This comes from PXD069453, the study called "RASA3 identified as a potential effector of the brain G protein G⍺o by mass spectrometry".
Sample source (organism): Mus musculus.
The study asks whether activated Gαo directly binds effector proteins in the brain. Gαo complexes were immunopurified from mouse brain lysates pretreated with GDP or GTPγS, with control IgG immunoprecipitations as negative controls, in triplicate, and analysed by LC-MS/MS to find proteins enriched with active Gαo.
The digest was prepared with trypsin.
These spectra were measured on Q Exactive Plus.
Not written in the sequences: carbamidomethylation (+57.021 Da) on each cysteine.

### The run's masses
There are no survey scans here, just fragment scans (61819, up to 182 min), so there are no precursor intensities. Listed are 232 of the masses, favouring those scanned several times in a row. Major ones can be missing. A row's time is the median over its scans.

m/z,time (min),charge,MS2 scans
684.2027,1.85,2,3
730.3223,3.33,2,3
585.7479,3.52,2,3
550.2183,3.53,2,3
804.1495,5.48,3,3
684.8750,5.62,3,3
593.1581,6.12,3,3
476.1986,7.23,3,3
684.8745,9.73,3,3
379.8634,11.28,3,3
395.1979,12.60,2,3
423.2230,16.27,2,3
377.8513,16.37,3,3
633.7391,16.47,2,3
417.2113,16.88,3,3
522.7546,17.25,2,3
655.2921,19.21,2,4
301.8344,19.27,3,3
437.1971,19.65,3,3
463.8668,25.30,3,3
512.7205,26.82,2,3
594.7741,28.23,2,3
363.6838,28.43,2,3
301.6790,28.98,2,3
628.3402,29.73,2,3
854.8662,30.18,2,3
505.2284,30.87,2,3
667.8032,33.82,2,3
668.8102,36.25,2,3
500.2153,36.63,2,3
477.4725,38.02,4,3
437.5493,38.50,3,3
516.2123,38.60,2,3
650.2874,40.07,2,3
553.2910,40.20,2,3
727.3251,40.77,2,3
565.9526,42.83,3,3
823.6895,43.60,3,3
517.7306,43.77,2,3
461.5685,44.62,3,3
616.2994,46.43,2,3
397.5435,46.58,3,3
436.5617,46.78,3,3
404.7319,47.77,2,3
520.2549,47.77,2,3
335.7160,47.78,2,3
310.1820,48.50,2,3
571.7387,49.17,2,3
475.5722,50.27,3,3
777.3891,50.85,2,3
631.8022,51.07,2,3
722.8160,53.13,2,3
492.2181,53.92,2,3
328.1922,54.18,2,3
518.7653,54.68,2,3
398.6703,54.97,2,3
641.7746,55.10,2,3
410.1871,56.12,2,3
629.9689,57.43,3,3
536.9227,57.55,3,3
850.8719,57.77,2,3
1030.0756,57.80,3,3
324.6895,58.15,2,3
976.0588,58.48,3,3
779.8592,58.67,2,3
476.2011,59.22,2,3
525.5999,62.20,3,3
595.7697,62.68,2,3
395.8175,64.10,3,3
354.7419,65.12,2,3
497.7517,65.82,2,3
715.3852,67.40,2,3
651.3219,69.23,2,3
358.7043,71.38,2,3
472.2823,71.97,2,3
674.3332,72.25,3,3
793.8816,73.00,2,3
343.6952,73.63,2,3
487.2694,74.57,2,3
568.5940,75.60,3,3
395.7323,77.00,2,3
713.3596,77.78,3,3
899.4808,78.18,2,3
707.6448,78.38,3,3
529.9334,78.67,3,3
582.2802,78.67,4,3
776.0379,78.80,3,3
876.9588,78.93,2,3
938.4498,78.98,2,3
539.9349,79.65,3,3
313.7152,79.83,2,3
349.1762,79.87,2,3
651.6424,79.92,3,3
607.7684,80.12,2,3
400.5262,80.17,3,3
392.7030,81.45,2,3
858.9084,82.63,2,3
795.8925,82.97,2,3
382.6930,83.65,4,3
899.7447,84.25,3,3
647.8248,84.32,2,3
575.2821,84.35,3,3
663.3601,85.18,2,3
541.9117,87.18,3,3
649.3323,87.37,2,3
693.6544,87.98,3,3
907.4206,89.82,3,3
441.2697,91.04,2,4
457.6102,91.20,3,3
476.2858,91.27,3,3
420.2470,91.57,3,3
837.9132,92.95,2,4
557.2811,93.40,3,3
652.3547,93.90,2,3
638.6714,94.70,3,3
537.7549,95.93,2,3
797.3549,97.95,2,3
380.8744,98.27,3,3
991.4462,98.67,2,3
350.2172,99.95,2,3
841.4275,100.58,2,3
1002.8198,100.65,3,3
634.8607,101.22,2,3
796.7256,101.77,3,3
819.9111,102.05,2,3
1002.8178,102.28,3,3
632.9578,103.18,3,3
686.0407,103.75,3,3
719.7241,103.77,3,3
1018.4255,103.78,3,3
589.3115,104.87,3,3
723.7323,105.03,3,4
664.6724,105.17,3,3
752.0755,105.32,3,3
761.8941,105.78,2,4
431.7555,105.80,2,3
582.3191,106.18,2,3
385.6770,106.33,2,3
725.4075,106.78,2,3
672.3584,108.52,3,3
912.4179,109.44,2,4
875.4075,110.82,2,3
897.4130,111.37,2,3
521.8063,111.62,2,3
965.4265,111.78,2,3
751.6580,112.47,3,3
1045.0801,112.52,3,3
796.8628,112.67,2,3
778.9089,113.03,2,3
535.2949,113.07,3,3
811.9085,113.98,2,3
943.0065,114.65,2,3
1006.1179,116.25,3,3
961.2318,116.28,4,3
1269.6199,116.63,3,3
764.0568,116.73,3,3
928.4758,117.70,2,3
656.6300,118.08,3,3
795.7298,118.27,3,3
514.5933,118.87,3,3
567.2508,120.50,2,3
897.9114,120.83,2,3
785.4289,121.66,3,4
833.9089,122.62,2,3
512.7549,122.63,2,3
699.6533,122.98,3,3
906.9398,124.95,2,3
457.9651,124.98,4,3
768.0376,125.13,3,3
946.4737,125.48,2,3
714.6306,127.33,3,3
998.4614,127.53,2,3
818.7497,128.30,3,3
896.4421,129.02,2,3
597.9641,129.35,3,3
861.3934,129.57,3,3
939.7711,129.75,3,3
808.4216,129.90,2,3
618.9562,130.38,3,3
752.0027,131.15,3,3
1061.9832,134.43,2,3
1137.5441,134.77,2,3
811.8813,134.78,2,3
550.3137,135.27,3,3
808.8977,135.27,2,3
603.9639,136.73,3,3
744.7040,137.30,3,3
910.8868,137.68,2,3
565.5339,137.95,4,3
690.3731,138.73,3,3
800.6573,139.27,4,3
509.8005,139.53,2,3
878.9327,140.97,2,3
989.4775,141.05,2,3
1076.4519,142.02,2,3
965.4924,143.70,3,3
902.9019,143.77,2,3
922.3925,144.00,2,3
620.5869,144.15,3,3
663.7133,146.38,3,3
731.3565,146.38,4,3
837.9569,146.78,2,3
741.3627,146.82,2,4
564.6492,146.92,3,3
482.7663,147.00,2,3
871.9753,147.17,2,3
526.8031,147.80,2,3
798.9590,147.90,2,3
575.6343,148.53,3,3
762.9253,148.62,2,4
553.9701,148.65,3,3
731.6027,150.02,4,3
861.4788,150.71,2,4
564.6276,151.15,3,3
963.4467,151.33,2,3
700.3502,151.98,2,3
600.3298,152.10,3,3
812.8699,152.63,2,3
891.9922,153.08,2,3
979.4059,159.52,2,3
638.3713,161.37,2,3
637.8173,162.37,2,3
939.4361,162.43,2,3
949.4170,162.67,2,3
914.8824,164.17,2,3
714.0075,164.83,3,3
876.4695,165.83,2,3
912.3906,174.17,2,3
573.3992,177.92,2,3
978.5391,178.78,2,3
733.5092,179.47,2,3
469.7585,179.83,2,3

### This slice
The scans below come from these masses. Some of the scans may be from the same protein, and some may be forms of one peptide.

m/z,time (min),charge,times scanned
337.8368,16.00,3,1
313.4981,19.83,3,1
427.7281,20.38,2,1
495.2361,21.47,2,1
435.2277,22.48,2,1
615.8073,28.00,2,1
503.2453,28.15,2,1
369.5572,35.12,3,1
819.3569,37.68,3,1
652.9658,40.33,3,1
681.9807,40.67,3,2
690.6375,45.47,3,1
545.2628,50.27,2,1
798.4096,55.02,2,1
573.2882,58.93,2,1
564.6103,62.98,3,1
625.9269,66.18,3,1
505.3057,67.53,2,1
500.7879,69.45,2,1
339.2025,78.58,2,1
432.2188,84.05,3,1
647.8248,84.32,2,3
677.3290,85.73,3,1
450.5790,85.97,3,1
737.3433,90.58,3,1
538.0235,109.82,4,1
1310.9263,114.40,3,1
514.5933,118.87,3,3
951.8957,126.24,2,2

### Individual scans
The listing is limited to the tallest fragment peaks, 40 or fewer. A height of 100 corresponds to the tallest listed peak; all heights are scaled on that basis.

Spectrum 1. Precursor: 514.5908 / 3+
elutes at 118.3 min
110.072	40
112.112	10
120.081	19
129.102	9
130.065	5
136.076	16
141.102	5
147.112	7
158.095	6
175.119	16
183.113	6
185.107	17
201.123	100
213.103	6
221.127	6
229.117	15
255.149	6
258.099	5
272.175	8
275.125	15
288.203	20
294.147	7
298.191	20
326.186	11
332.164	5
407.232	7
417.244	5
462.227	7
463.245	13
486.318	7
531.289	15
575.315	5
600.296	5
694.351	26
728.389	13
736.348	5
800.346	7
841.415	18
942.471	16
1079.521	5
Assignment: IWYHTFYNELR (confidence 99%)
Labelled peaks:
imm H 110.072
imm F 120.081
imm Y 136.076
y1-NH3 158.095
y1 175.119
a2 272.175
y2 288.203
y3 417.244
y4 531.289
b4 600.296
y5 694.351
y6 841.415
y7 942.471
y8 1079.521

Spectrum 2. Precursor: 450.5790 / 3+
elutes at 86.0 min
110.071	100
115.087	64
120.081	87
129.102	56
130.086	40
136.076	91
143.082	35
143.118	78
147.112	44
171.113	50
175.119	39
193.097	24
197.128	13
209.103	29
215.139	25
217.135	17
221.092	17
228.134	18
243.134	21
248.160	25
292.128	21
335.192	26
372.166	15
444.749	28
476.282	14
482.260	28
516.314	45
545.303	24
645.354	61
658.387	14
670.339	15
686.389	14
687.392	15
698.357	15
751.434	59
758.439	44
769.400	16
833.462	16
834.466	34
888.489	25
Assignment: VAGYAHGLVFSTK (confidence 99%)
Labelled peaks:
imm H 110.071
imm F 120.081
y1-H2O 129.102
y1-NH3 130.086
imm Y 136.076
a2 143.118
y1 147.112
b2 171.113
internal GY-CO 193.097
internal AH 209.103
internal GY 221.092
b3 228.134
y2 248.160
internal AGY 292.128
y3 335.192
internal YAH 372.166
y8(2+) 444.749
y4 482.260
y7 751.434
b8 769.400
y8 888.489

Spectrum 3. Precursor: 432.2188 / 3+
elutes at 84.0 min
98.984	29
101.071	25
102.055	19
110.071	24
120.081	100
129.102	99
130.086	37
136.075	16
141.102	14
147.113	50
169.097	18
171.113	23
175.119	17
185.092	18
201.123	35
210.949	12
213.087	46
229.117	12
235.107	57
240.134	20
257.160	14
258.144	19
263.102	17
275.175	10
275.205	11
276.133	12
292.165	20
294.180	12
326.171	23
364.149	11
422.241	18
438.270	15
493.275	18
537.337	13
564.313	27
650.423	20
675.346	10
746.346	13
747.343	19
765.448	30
Assignment: DFTPAAQAAFQK (confidence 99%)
Labelled peaks:
imm Q 101.071
imm F 120.081
y1-H2O 129.102
y1-NH3 130.086
y1 147.113
a2 235.107
internal PAA 240.134
y2-H2O 257.160
y2-NH3 258.144
b2 263.102
y2 275.175
b3 364.149
y3 422.241
y4 493.275
y5 564.313
y6-NH3 675.346

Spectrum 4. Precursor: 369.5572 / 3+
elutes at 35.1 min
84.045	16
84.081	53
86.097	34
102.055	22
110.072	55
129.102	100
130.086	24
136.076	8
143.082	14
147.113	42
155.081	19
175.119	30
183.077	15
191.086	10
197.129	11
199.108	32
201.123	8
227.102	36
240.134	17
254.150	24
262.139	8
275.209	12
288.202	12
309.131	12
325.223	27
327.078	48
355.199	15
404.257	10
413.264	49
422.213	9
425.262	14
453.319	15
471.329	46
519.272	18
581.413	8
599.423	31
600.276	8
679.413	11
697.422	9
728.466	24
Assignment: [Gln->pyro-Glu]-QAVPEKPVKK (confidence 99%)
Labelled peaks:
a1 84.045
imm K-NH3 84.081
imm E 102.055
y1-H2O 129.102
y1-NH3 130.086
y1 147.113
a2 155.081
b2 183.077
a3 254.150
y2 275.209
internal KPV 325.223
internal PEK 355.199
y7-H2O(2+) 404.257
y7(2+) 413.264
y4-H2O 453.319
y4 471.329
y5 599.423
internal PEKPVK 679.413
y6 728.466

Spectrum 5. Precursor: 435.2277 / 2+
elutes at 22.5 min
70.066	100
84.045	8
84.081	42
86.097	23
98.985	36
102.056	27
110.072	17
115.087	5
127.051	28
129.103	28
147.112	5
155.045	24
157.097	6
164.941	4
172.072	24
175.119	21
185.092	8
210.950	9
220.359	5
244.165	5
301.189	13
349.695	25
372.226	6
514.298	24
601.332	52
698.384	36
Assignment: GNPSAAAGPK (confidence 99%)
Labelled peaks:
imm P 70.066
imm K-NH3 84.081
y1-H2O 129.103
y1 147.112
b2-NH3 155.045
internal PS-CO 157.097
b2 172.072
internal PS 185.092
y2 244.165
y3 301.189
y8(2+) 349.695
y4 372.226
y6 514.298
y7 601.332
y8 698.384

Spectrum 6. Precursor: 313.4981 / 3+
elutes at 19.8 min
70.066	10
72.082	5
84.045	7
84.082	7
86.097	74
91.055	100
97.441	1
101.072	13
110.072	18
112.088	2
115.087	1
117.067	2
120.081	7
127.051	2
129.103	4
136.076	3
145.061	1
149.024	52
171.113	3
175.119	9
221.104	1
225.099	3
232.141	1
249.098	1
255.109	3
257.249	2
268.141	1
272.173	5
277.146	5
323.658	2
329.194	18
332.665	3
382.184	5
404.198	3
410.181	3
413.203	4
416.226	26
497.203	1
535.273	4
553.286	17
Assignment: LGSQHSPGR (confidence 99%)
Labelled peaks:
imm P 70.066
imm Q-NH3 84.045
imm L/I 86.097
imm Q 101.072
imm H 110.072
imm R-NH3 112.088
internal GS-CO 117.067
internal GS-H2O 127.051
internal GS 145.061
b2 171.113
y1 175.119
internal HS 225.099
y2 232.141
y5-H2O(2+) 268.141
y5(2+) 277.146
y3 329.194
y6-NH3(2+) 332.665
y8-H2O(2+) 404.198
internal GSQH 410.181
y8(2+) 413.203
y4 416.226
y5-H2O 535.273
y5 553.286

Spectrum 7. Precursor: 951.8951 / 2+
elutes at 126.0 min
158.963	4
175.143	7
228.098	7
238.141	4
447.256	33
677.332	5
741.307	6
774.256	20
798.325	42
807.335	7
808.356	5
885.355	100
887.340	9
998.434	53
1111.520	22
Assignment: unassigned

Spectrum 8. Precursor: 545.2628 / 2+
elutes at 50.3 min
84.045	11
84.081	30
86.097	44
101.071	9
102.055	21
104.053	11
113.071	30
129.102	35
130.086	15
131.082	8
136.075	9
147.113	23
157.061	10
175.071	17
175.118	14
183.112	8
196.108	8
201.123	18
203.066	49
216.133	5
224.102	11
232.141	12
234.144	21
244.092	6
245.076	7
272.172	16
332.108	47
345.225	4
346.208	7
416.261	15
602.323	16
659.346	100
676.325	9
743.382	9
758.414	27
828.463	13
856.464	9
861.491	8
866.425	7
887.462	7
Assignment: SDEVGGEALGR (confidence 99%)
Labelled peaks:
imm E-H2O 84.045
imm L/I 86.097
imm E 102.055
a2 175.071
y1 175.118
b2 203.066
y2 232.141
internal GGE 244.092
internal DE 245.076
b3 332.108
y3 345.225
y4 416.261
y6 602.323
y7 659.346
y8 758.414
y9 887.462

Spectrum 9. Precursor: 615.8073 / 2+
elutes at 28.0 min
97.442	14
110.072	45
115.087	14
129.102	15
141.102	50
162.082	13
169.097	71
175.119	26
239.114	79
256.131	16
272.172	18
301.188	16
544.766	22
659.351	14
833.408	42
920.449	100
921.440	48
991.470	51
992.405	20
Assignment: AAPASSSNATTPR (confidence 99%)
Labelled peaks:
a2 115.087
internal AP-CO 141.102
internal AP 169.097
y1 175.119
internal PAS 256.131
y2 272.172
y11(2+) 544.766
y6 659.351
y8 833.408
y9 920.449
y10 991.470

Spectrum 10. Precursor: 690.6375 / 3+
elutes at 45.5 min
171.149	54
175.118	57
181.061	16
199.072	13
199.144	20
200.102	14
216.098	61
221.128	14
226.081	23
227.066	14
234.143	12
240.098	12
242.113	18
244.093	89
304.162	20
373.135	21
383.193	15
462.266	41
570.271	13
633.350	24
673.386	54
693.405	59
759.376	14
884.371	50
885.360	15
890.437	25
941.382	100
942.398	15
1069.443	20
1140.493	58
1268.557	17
Assignment: NEEGLTSAQAQGPGCHEER (confidence 99%)
Labelled peaks:
y1 175.118
internal AQ 200.102
a2 216.098
b2-H2O 226.081
b2-NH3 227.066
b2 244.093
y2 304.162
b3 373.135
y4 570.271
y7 884.371
y8 941.382
y9 1069.443
y10 1140.493
y11 1268.557

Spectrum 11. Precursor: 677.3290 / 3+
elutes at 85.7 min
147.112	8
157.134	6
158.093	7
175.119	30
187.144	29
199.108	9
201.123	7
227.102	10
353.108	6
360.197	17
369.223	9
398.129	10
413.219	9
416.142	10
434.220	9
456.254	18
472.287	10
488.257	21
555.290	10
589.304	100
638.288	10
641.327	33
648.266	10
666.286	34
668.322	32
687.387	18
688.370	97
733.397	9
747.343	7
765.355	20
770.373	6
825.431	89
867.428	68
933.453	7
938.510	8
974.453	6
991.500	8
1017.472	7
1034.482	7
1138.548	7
Assignment: KMSLQVMDTEPEGQSPPR (confidence 99%)
Labelled peaks:
y1-NH3 158.093
y1 175.119
y3 369.223
y8(2+) 434.220
y4 456.254
y6 641.327
b6 687.387
y7 770.373
y8 867.428
b8 933.453
b9-NH3 1017.472
b9 1034.482

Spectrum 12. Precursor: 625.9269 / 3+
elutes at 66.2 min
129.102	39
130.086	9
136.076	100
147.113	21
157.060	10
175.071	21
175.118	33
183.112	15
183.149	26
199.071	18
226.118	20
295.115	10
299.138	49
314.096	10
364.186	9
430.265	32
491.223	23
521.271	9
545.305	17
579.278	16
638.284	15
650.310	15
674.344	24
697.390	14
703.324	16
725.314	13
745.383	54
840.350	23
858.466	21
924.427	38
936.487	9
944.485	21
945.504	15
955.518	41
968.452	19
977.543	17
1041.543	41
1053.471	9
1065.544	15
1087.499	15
Assignment: DSESCESLKDSFGSGDR (confidence 90%)
Labelled peaks:
a2 175.071
y1 175.118
b3-H2O 314.096
y5 491.223
y6 638.284
y7 725.314
y8 840.350
y9 968.452

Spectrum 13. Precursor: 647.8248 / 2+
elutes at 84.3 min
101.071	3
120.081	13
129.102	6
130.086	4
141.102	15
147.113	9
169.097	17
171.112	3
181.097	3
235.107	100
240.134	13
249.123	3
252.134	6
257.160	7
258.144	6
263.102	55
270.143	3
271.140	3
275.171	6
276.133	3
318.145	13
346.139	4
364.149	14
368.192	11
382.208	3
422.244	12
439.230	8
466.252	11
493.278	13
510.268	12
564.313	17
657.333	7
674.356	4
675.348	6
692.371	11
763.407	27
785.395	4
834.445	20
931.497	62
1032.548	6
Same neutral mass as scan 3, in a different charge state and at about the same time. Recurring here: scan 3's b2, b3, y1, y2, y4 and y5.
Assignment: DFTPAAQAAFQK (confidence 99%)
Labelled peaks:
imm Q 101.071
imm F 120.081
y1-H2O 129.102
y1-NH3 130.086
internal PA-CO 141.102
y1 147.113
internal PA 169.097
a2 235.107
internal PAA 240.134
internal FT 249.123
internal TPA-H2O 252.134
y2-H2O 257.160
y2-NH3 258.144
b2 263.102
internal TPA 270.143
internal AAQ 271.140
y2 275.171
internal FQ 276.133
b3-H2O 346.139
b3 364.149
internal PAAQ 368.192
y7(2+) 382.208
internal PAAQA 439.230
y9(2+) 466.252
y4 493.278
internal PAAQAA 510.268
y5 564.313
y6-NH3 675.348
y6 692.371
y7 763.407
y8 834.445
y9 931.497
y10 1032.548

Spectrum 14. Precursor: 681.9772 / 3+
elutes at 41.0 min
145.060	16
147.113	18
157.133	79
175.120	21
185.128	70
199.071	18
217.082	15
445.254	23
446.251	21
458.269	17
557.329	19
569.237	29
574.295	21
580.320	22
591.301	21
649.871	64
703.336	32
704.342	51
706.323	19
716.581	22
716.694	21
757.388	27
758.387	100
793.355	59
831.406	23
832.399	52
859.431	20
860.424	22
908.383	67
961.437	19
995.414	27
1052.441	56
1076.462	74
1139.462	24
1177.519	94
Assignment: SKELVSSSSSGSDSDSEVEK (confidence 99%)
Labelled peaks:
y1 147.113
b5 557.329
y5 591.301
y6 706.323
y7 793.355
y8 908.383
y9 995.414
y10 1052.441
y11 1139.462

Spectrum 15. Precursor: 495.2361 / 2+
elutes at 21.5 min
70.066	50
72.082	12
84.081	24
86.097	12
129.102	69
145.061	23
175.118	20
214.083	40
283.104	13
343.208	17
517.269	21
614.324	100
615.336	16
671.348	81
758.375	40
Assignment: GSSSGPSSPAR (confidence 99%)
Labelled peaks:
imm P 70.066
b2 145.061
y1 175.118
b3-H2O 214.083
y3 343.208
y5 517.269
y6 614.324
y7 671.348
y8 758.375

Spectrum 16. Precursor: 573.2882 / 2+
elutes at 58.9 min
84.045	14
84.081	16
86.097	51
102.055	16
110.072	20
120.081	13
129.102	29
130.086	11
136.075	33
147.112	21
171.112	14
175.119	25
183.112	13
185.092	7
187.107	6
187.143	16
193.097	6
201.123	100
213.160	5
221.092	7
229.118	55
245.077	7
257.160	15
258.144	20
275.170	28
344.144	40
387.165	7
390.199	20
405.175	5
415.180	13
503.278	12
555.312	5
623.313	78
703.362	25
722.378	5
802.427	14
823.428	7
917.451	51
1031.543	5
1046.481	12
Assignment: VEDVEALDQK (confidence 99%)
Labelled peaks:
imm E-H2O 84.045
imm K-NH3 84.081
imm L/I 86.097
imm E 102.055
y1-H2O 129.102
y1-NH3 130.086
y1 147.112
a2 201.123
b2 229.118
internal ED 245.077
y2-H2O 257.160
y2-NH3 258.144
y2 275.170
b3 344.144
y3 390.199
internal DVEA 415.180
y4 503.278
y6 703.362
y7 802.427
y8 917.451
y9 1046.481

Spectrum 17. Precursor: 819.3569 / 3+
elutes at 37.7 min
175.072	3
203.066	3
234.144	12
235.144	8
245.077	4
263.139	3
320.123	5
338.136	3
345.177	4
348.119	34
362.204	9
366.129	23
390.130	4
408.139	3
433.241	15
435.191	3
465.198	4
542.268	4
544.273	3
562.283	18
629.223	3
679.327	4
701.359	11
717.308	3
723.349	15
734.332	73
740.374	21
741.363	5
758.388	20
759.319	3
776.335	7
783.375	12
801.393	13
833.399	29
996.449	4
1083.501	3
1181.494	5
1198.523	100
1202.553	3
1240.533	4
Assignment: HQGVM[Oxidation]VGM[Oxidation]GQKDCYVGDEAQSK (confidence 90%)
Labelled peaks:
y2 234.144
y3-NH3 345.177
y3 362.204
y4 433.241
b9(2+) 465.198
y5-H2O 544.273
y5 562.283
y7-NH3 717.308
y7 734.332
y8 833.399

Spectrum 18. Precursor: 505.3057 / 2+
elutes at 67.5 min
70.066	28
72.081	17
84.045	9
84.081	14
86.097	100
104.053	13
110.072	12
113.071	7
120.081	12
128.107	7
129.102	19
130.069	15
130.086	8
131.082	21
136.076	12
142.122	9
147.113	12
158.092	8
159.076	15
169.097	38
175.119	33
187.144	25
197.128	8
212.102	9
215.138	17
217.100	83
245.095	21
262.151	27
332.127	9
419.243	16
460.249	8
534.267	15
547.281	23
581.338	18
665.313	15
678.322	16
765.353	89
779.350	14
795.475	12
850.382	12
Assignment: LTLTPHSLK (confidence 90%)
Labelled peaks:
imm P 70.066
imm K-NH3 84.081
imm L/I 86.097
imm H 110.072
y1-H2O 129.102
y1-NH3 130.086
y1 147.113
a2 187.144
b2-H2O 197.128
b2 215.138
y5 581.338
y7 795.475

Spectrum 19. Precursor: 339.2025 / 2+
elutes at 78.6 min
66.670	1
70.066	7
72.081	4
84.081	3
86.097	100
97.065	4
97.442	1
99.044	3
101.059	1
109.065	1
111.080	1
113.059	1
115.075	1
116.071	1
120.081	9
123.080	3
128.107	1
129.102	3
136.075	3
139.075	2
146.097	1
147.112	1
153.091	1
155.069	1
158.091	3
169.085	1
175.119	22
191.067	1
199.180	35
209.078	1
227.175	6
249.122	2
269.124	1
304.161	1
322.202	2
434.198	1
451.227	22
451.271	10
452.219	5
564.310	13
Assignment: none found

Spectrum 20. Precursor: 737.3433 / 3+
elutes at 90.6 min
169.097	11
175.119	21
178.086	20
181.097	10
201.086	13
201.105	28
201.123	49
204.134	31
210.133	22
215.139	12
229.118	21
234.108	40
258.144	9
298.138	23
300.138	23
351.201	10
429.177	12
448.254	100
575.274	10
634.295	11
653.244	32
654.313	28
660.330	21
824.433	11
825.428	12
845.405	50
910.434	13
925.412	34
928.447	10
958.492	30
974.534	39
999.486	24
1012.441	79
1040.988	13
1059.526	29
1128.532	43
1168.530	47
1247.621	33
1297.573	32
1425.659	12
Assignment: MPAEENLKEGVSSTCEPFGK (confidence 99%)
Labelled peaks:
a2 201.105
y2 204.134
internal PAE 298.138
b3 300.138
y3 351.201
b4 429.177
y4 448.254
b12-H2O(2+) 634.295
internal PAEENL 654.313
y8 925.412
y9 1012.441
y11 1168.530
y12 1297.573
y13 1425.659

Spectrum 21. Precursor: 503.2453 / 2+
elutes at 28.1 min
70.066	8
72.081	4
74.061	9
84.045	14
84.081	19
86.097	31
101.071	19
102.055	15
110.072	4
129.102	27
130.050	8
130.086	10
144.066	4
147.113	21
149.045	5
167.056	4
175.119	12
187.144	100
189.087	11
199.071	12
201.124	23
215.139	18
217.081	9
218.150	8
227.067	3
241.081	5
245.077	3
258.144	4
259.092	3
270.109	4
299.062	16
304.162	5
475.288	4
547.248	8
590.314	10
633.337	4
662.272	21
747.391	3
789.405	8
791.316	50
Assignment: DTAQDGSAIK (confidence 90%)
Labelled peaks:
imm T 74.061
imm Q-NH3 84.045
imm K-NH3 84.081
imm L/I 86.097
imm Q 101.071
y1-H2O 129.102
y1-NH3 130.086
y1 147.113
a2 189.087
b2-H2O 199.071
b2 217.081
b3-H2O 270.109
y5 475.288
y6 590.314
y8 789.405

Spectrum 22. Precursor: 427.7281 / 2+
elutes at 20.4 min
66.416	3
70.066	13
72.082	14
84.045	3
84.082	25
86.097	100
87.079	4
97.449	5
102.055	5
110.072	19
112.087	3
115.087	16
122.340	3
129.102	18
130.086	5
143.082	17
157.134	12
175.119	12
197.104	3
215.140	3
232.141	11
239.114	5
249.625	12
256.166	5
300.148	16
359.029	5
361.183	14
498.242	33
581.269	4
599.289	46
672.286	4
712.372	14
Assignment: AAITHEGR (confidence 99%)
Labelled peaks:
imm E-H2O 84.045
imm L/I 86.097
imm E 102.055
imm H 110.072
imm R-NH3 112.087
a2 115.087
b2 143.082
y1 175.119
internal IT 215.140
y2 232.141
internal TH 239.114
y4(2+) 249.625
b3 256.166
y5(2+) 300.148
y3 361.183
y4 498.242
y5 599.289
y6 712.372

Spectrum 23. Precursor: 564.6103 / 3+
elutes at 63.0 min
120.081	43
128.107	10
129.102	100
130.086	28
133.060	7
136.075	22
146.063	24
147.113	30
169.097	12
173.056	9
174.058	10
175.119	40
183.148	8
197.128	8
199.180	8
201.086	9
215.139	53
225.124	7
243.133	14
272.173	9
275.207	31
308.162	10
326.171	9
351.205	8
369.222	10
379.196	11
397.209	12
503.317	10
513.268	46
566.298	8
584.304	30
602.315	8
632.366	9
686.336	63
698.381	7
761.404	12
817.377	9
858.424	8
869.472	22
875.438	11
Assignment: KEAELDMNEELDKK (confidence 99%)
Labelled peaks:
y1-H2O 129.102
y1-NH3 130.086
y1 147.113
y2 275.207
y4 503.317
y5 632.366
b6 686.336
y6 761.404
b7 817.377
y7-NH3 858.424
y7 875.438

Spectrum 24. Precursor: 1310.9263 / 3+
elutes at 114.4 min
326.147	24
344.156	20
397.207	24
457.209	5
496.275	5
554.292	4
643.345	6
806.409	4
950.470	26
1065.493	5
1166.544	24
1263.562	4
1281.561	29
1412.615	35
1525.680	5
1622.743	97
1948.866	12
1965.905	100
Assignment: TDPAPMAPPPRGEEEEEEEEDEPVPEAPSPTQERR with an M+3 precursor (confidence 60%)
Labelled peaks:
internal VPEA 397.207
y26(2+) 1525.680
y28(2+) 1622.743
y17-NH3 1948.866
y17 1965.905

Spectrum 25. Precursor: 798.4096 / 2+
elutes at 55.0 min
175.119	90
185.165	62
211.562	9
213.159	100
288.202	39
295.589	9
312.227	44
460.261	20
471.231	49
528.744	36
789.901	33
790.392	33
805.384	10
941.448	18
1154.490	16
Assignment: VLVLDDTNHERER (confidence 99%)
Labelled peaks:
y1 175.119
a2 185.165
b2 213.159
b3 312.227
y3 460.261
y7(2+) 471.231
y8(2+) 528.744
precursor-NH3(2+) 789.901
y7 941.448
y9-NH3 1154.490

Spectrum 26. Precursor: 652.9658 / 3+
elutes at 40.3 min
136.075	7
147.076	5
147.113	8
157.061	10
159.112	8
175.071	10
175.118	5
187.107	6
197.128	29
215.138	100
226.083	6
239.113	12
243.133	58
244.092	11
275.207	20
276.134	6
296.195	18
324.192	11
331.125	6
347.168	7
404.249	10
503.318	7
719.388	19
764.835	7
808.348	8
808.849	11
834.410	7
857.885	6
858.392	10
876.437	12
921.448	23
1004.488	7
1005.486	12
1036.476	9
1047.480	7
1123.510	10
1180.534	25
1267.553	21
Assignment: ELVSSSSSGSDSDSEVEKK (confidence 99%)
Labelled peaks:
internal SS-CO 147.076
y1 147.113
internal SS-H2O 157.061
internal VS-CO 159.112
internal SS 175.071
internal VS 187.107
a2 215.138
b2 243.133
y2 275.207
b3-H2O 324.192
y3 404.249
y4 503.318
y6 719.388
y15(2+) 764.835
y16(2+) 808.348
y16(2+) isotope 808.849
y7 834.410
y17(2+) 857.885
y17(2+) isotope 858.392
y8 921.448
y9 1036.476
y10 1123.510
y11 1180.534
y12 1267.553

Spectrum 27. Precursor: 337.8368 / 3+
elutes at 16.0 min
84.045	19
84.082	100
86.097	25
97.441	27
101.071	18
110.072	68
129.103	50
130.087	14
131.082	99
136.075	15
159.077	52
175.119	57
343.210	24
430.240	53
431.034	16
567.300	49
Assignment: SATGQHSPAR (confidence 99%)
Labelled peaks:
imm Q-NH3 84.045
imm Q 101.071
imm H 110.072
a2 131.082
b2 159.077
y1 175.119
y3 343.210
y4 430.240
y5 567.300

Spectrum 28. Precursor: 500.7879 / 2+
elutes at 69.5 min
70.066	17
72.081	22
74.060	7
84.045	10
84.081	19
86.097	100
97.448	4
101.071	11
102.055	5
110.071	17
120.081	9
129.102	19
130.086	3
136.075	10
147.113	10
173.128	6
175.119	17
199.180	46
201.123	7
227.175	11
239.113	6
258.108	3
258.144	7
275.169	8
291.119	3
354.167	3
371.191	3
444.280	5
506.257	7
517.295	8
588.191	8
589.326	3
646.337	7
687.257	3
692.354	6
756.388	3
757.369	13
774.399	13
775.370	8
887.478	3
Assignment: LLQELEQK (confidence 99%)
Labelled peaks:
imm E-H2O 84.045
imm K-NH3 84.081
imm L/I 86.097
imm Q 101.071
imm E 102.055
y1-H2O 129.102
y1-NH3 130.086
y1 147.113
a2 199.180
b2 227.175
internal QE 258.108
y2-NH3 258.144
y2 275.169
internal LQE 371.191
y4 517.295
y5 646.337
y6-H2O 756.388
y6-NH3 757.369
y6 774.399
y7 887.478

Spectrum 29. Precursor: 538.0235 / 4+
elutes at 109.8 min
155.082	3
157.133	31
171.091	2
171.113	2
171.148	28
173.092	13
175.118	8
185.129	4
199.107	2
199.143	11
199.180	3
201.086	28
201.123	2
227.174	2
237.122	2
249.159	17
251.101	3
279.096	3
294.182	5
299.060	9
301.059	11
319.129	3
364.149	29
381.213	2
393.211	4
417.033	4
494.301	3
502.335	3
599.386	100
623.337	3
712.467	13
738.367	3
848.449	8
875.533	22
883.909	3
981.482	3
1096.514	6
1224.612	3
Assignment: VVAIYDYTKDKDDELSFK (confidence 99%)
Labelled peaks:
a2 171.148
b2 199.143
y2 294.182
y3 381.213
y4 494.301
y5 623.337
y6 738.367
y14(2+) 883.909
y8 981.482
y9 1096.514
y10 1224.612

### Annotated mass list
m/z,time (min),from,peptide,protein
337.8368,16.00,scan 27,SATGQHSPAR,Ccdc92
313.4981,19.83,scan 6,LGSQHSPGR,Abi1
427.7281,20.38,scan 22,AAITHEGR,Neurl4
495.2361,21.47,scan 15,GSSSGPSSPAR,Mtus2
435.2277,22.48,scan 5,GNPSAAAGPK,Dcx
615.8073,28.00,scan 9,AAPASSSNATTPR,Mtus2
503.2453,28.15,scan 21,DTAQDGSAIK,RIKEN cDNA D430041D05 gene (A0A2R8VKG2)
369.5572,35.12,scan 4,[Gln->pyro-Glu]-QAVPEKPVKK,Sub1
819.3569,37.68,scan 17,HQGVM[Oxidation]VGM[Oxidation]GQKDCYVGDEAQSK,Actbl2
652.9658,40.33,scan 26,ELVSSSSSGSDSDSEVEKK,Sub1
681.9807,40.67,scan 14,SKELVSSSSSGSDSDSEVEK,Sub1
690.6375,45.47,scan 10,NEEGLTSAQAQGPGCHEER,Mtus2
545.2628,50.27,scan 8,SDEVGGEALGR,Hbb-b1 (or a close relative)
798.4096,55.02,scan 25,VLVLDDTNHERER,Cnp
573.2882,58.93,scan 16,VEDVEALDQK,Pygb
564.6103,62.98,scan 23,KEAELDMNEELDKK,Pafah1b1
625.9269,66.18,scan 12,DSESCESLKDSFGSGDR,Plppr4
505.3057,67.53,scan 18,LTLTPHSLK,Snap47
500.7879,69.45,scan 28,LLQELEQK,Ccdc92
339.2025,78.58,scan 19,not assigned,-
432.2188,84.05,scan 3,DFTPAAQAAFQK,Hbb-b1 (or a close relative)
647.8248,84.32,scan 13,DFTPAAQAAFQK,Hbb-b1 (or a close relative)
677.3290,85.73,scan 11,KMSLQVMDTEPEGQSPPR,Plppr4
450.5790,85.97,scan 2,VAGYAHGLVFSTK,Neurl4
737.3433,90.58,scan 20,MPAEENLKEGVSSTCEPFGK,Snap47
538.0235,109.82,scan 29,VVAIYDYTKDKDDELSFK,Abi1
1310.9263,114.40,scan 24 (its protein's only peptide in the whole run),TDPAPMAPPPRGEEEEEEEEDEPVPEAPSPTQERR with an M+3 precursor (uncertain),"Clip3, if the peptide is right (rests on one peptide)"
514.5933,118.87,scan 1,IWYHTFYNELR,Actbl2
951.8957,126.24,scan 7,not assigned,-

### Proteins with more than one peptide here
- Scans 1 and 17: 2 peptides of Beta-actin-like protein 2 (Actbl2, Q8BFZ3). These scans cover residues 41-62 and 86-96 of its 376 residues.
- Scans 2 and 22: 2 peptides of Neuralized-like protein 4 (Neurl4, Q5NCX5). These scans cover residues 533-540 and 938-950 of its 1563 residues.
- Scans 3, 8 and 13: 2 peptides of Hemoglobin subunit beta-1 (Hbb-b1, P02088). These scans cover residues 21-31 and 122-133 of its 147 residues. 1 of the peptides could also come from a close relative.
- Scans 4, 14 and 26: 3 peptides of Activated RNA polymerase II transcriptional coactivator p15 (Sub1, P11031). These scans cover residues 4-24 and 30-39 of its 127 residues.
- Scans 6 and 29: 2 peptides of Abl interactor 1 (Abi1, Q8CBW3). These scans cover residues 220-228 and 424-441 of its 481 residues.
- Scans 9, 10 and 15: 3 peptides of Microtubule-associated tumor suppressor candidate 2 homolog (Mtus2, Q3UHD3). These scans cover residues 311-329, 893-905 and 1337-1347 of its 1353 residues.
- Scans 11 and 12: 2 peptides of Phospholipid phosphatase-related protein type 4 (Plppr4, Q7TME0). These scans cover residues 460-477 and 672-688 of its 766 residues.
- Scans 18 and 20: 2 peptides of Synaptosomal-associated protein 47 (Snap47, Q8R570). These scans cover residues 27-35 and 186-205 of its 413 residues.
- Scans 27 and 28: 2 peptides of Coiled-coil domain-containing protein 92 (Ccdc92, Q8VDN4). These scans cover residues 88-95 and 255-264 of its 314 residues.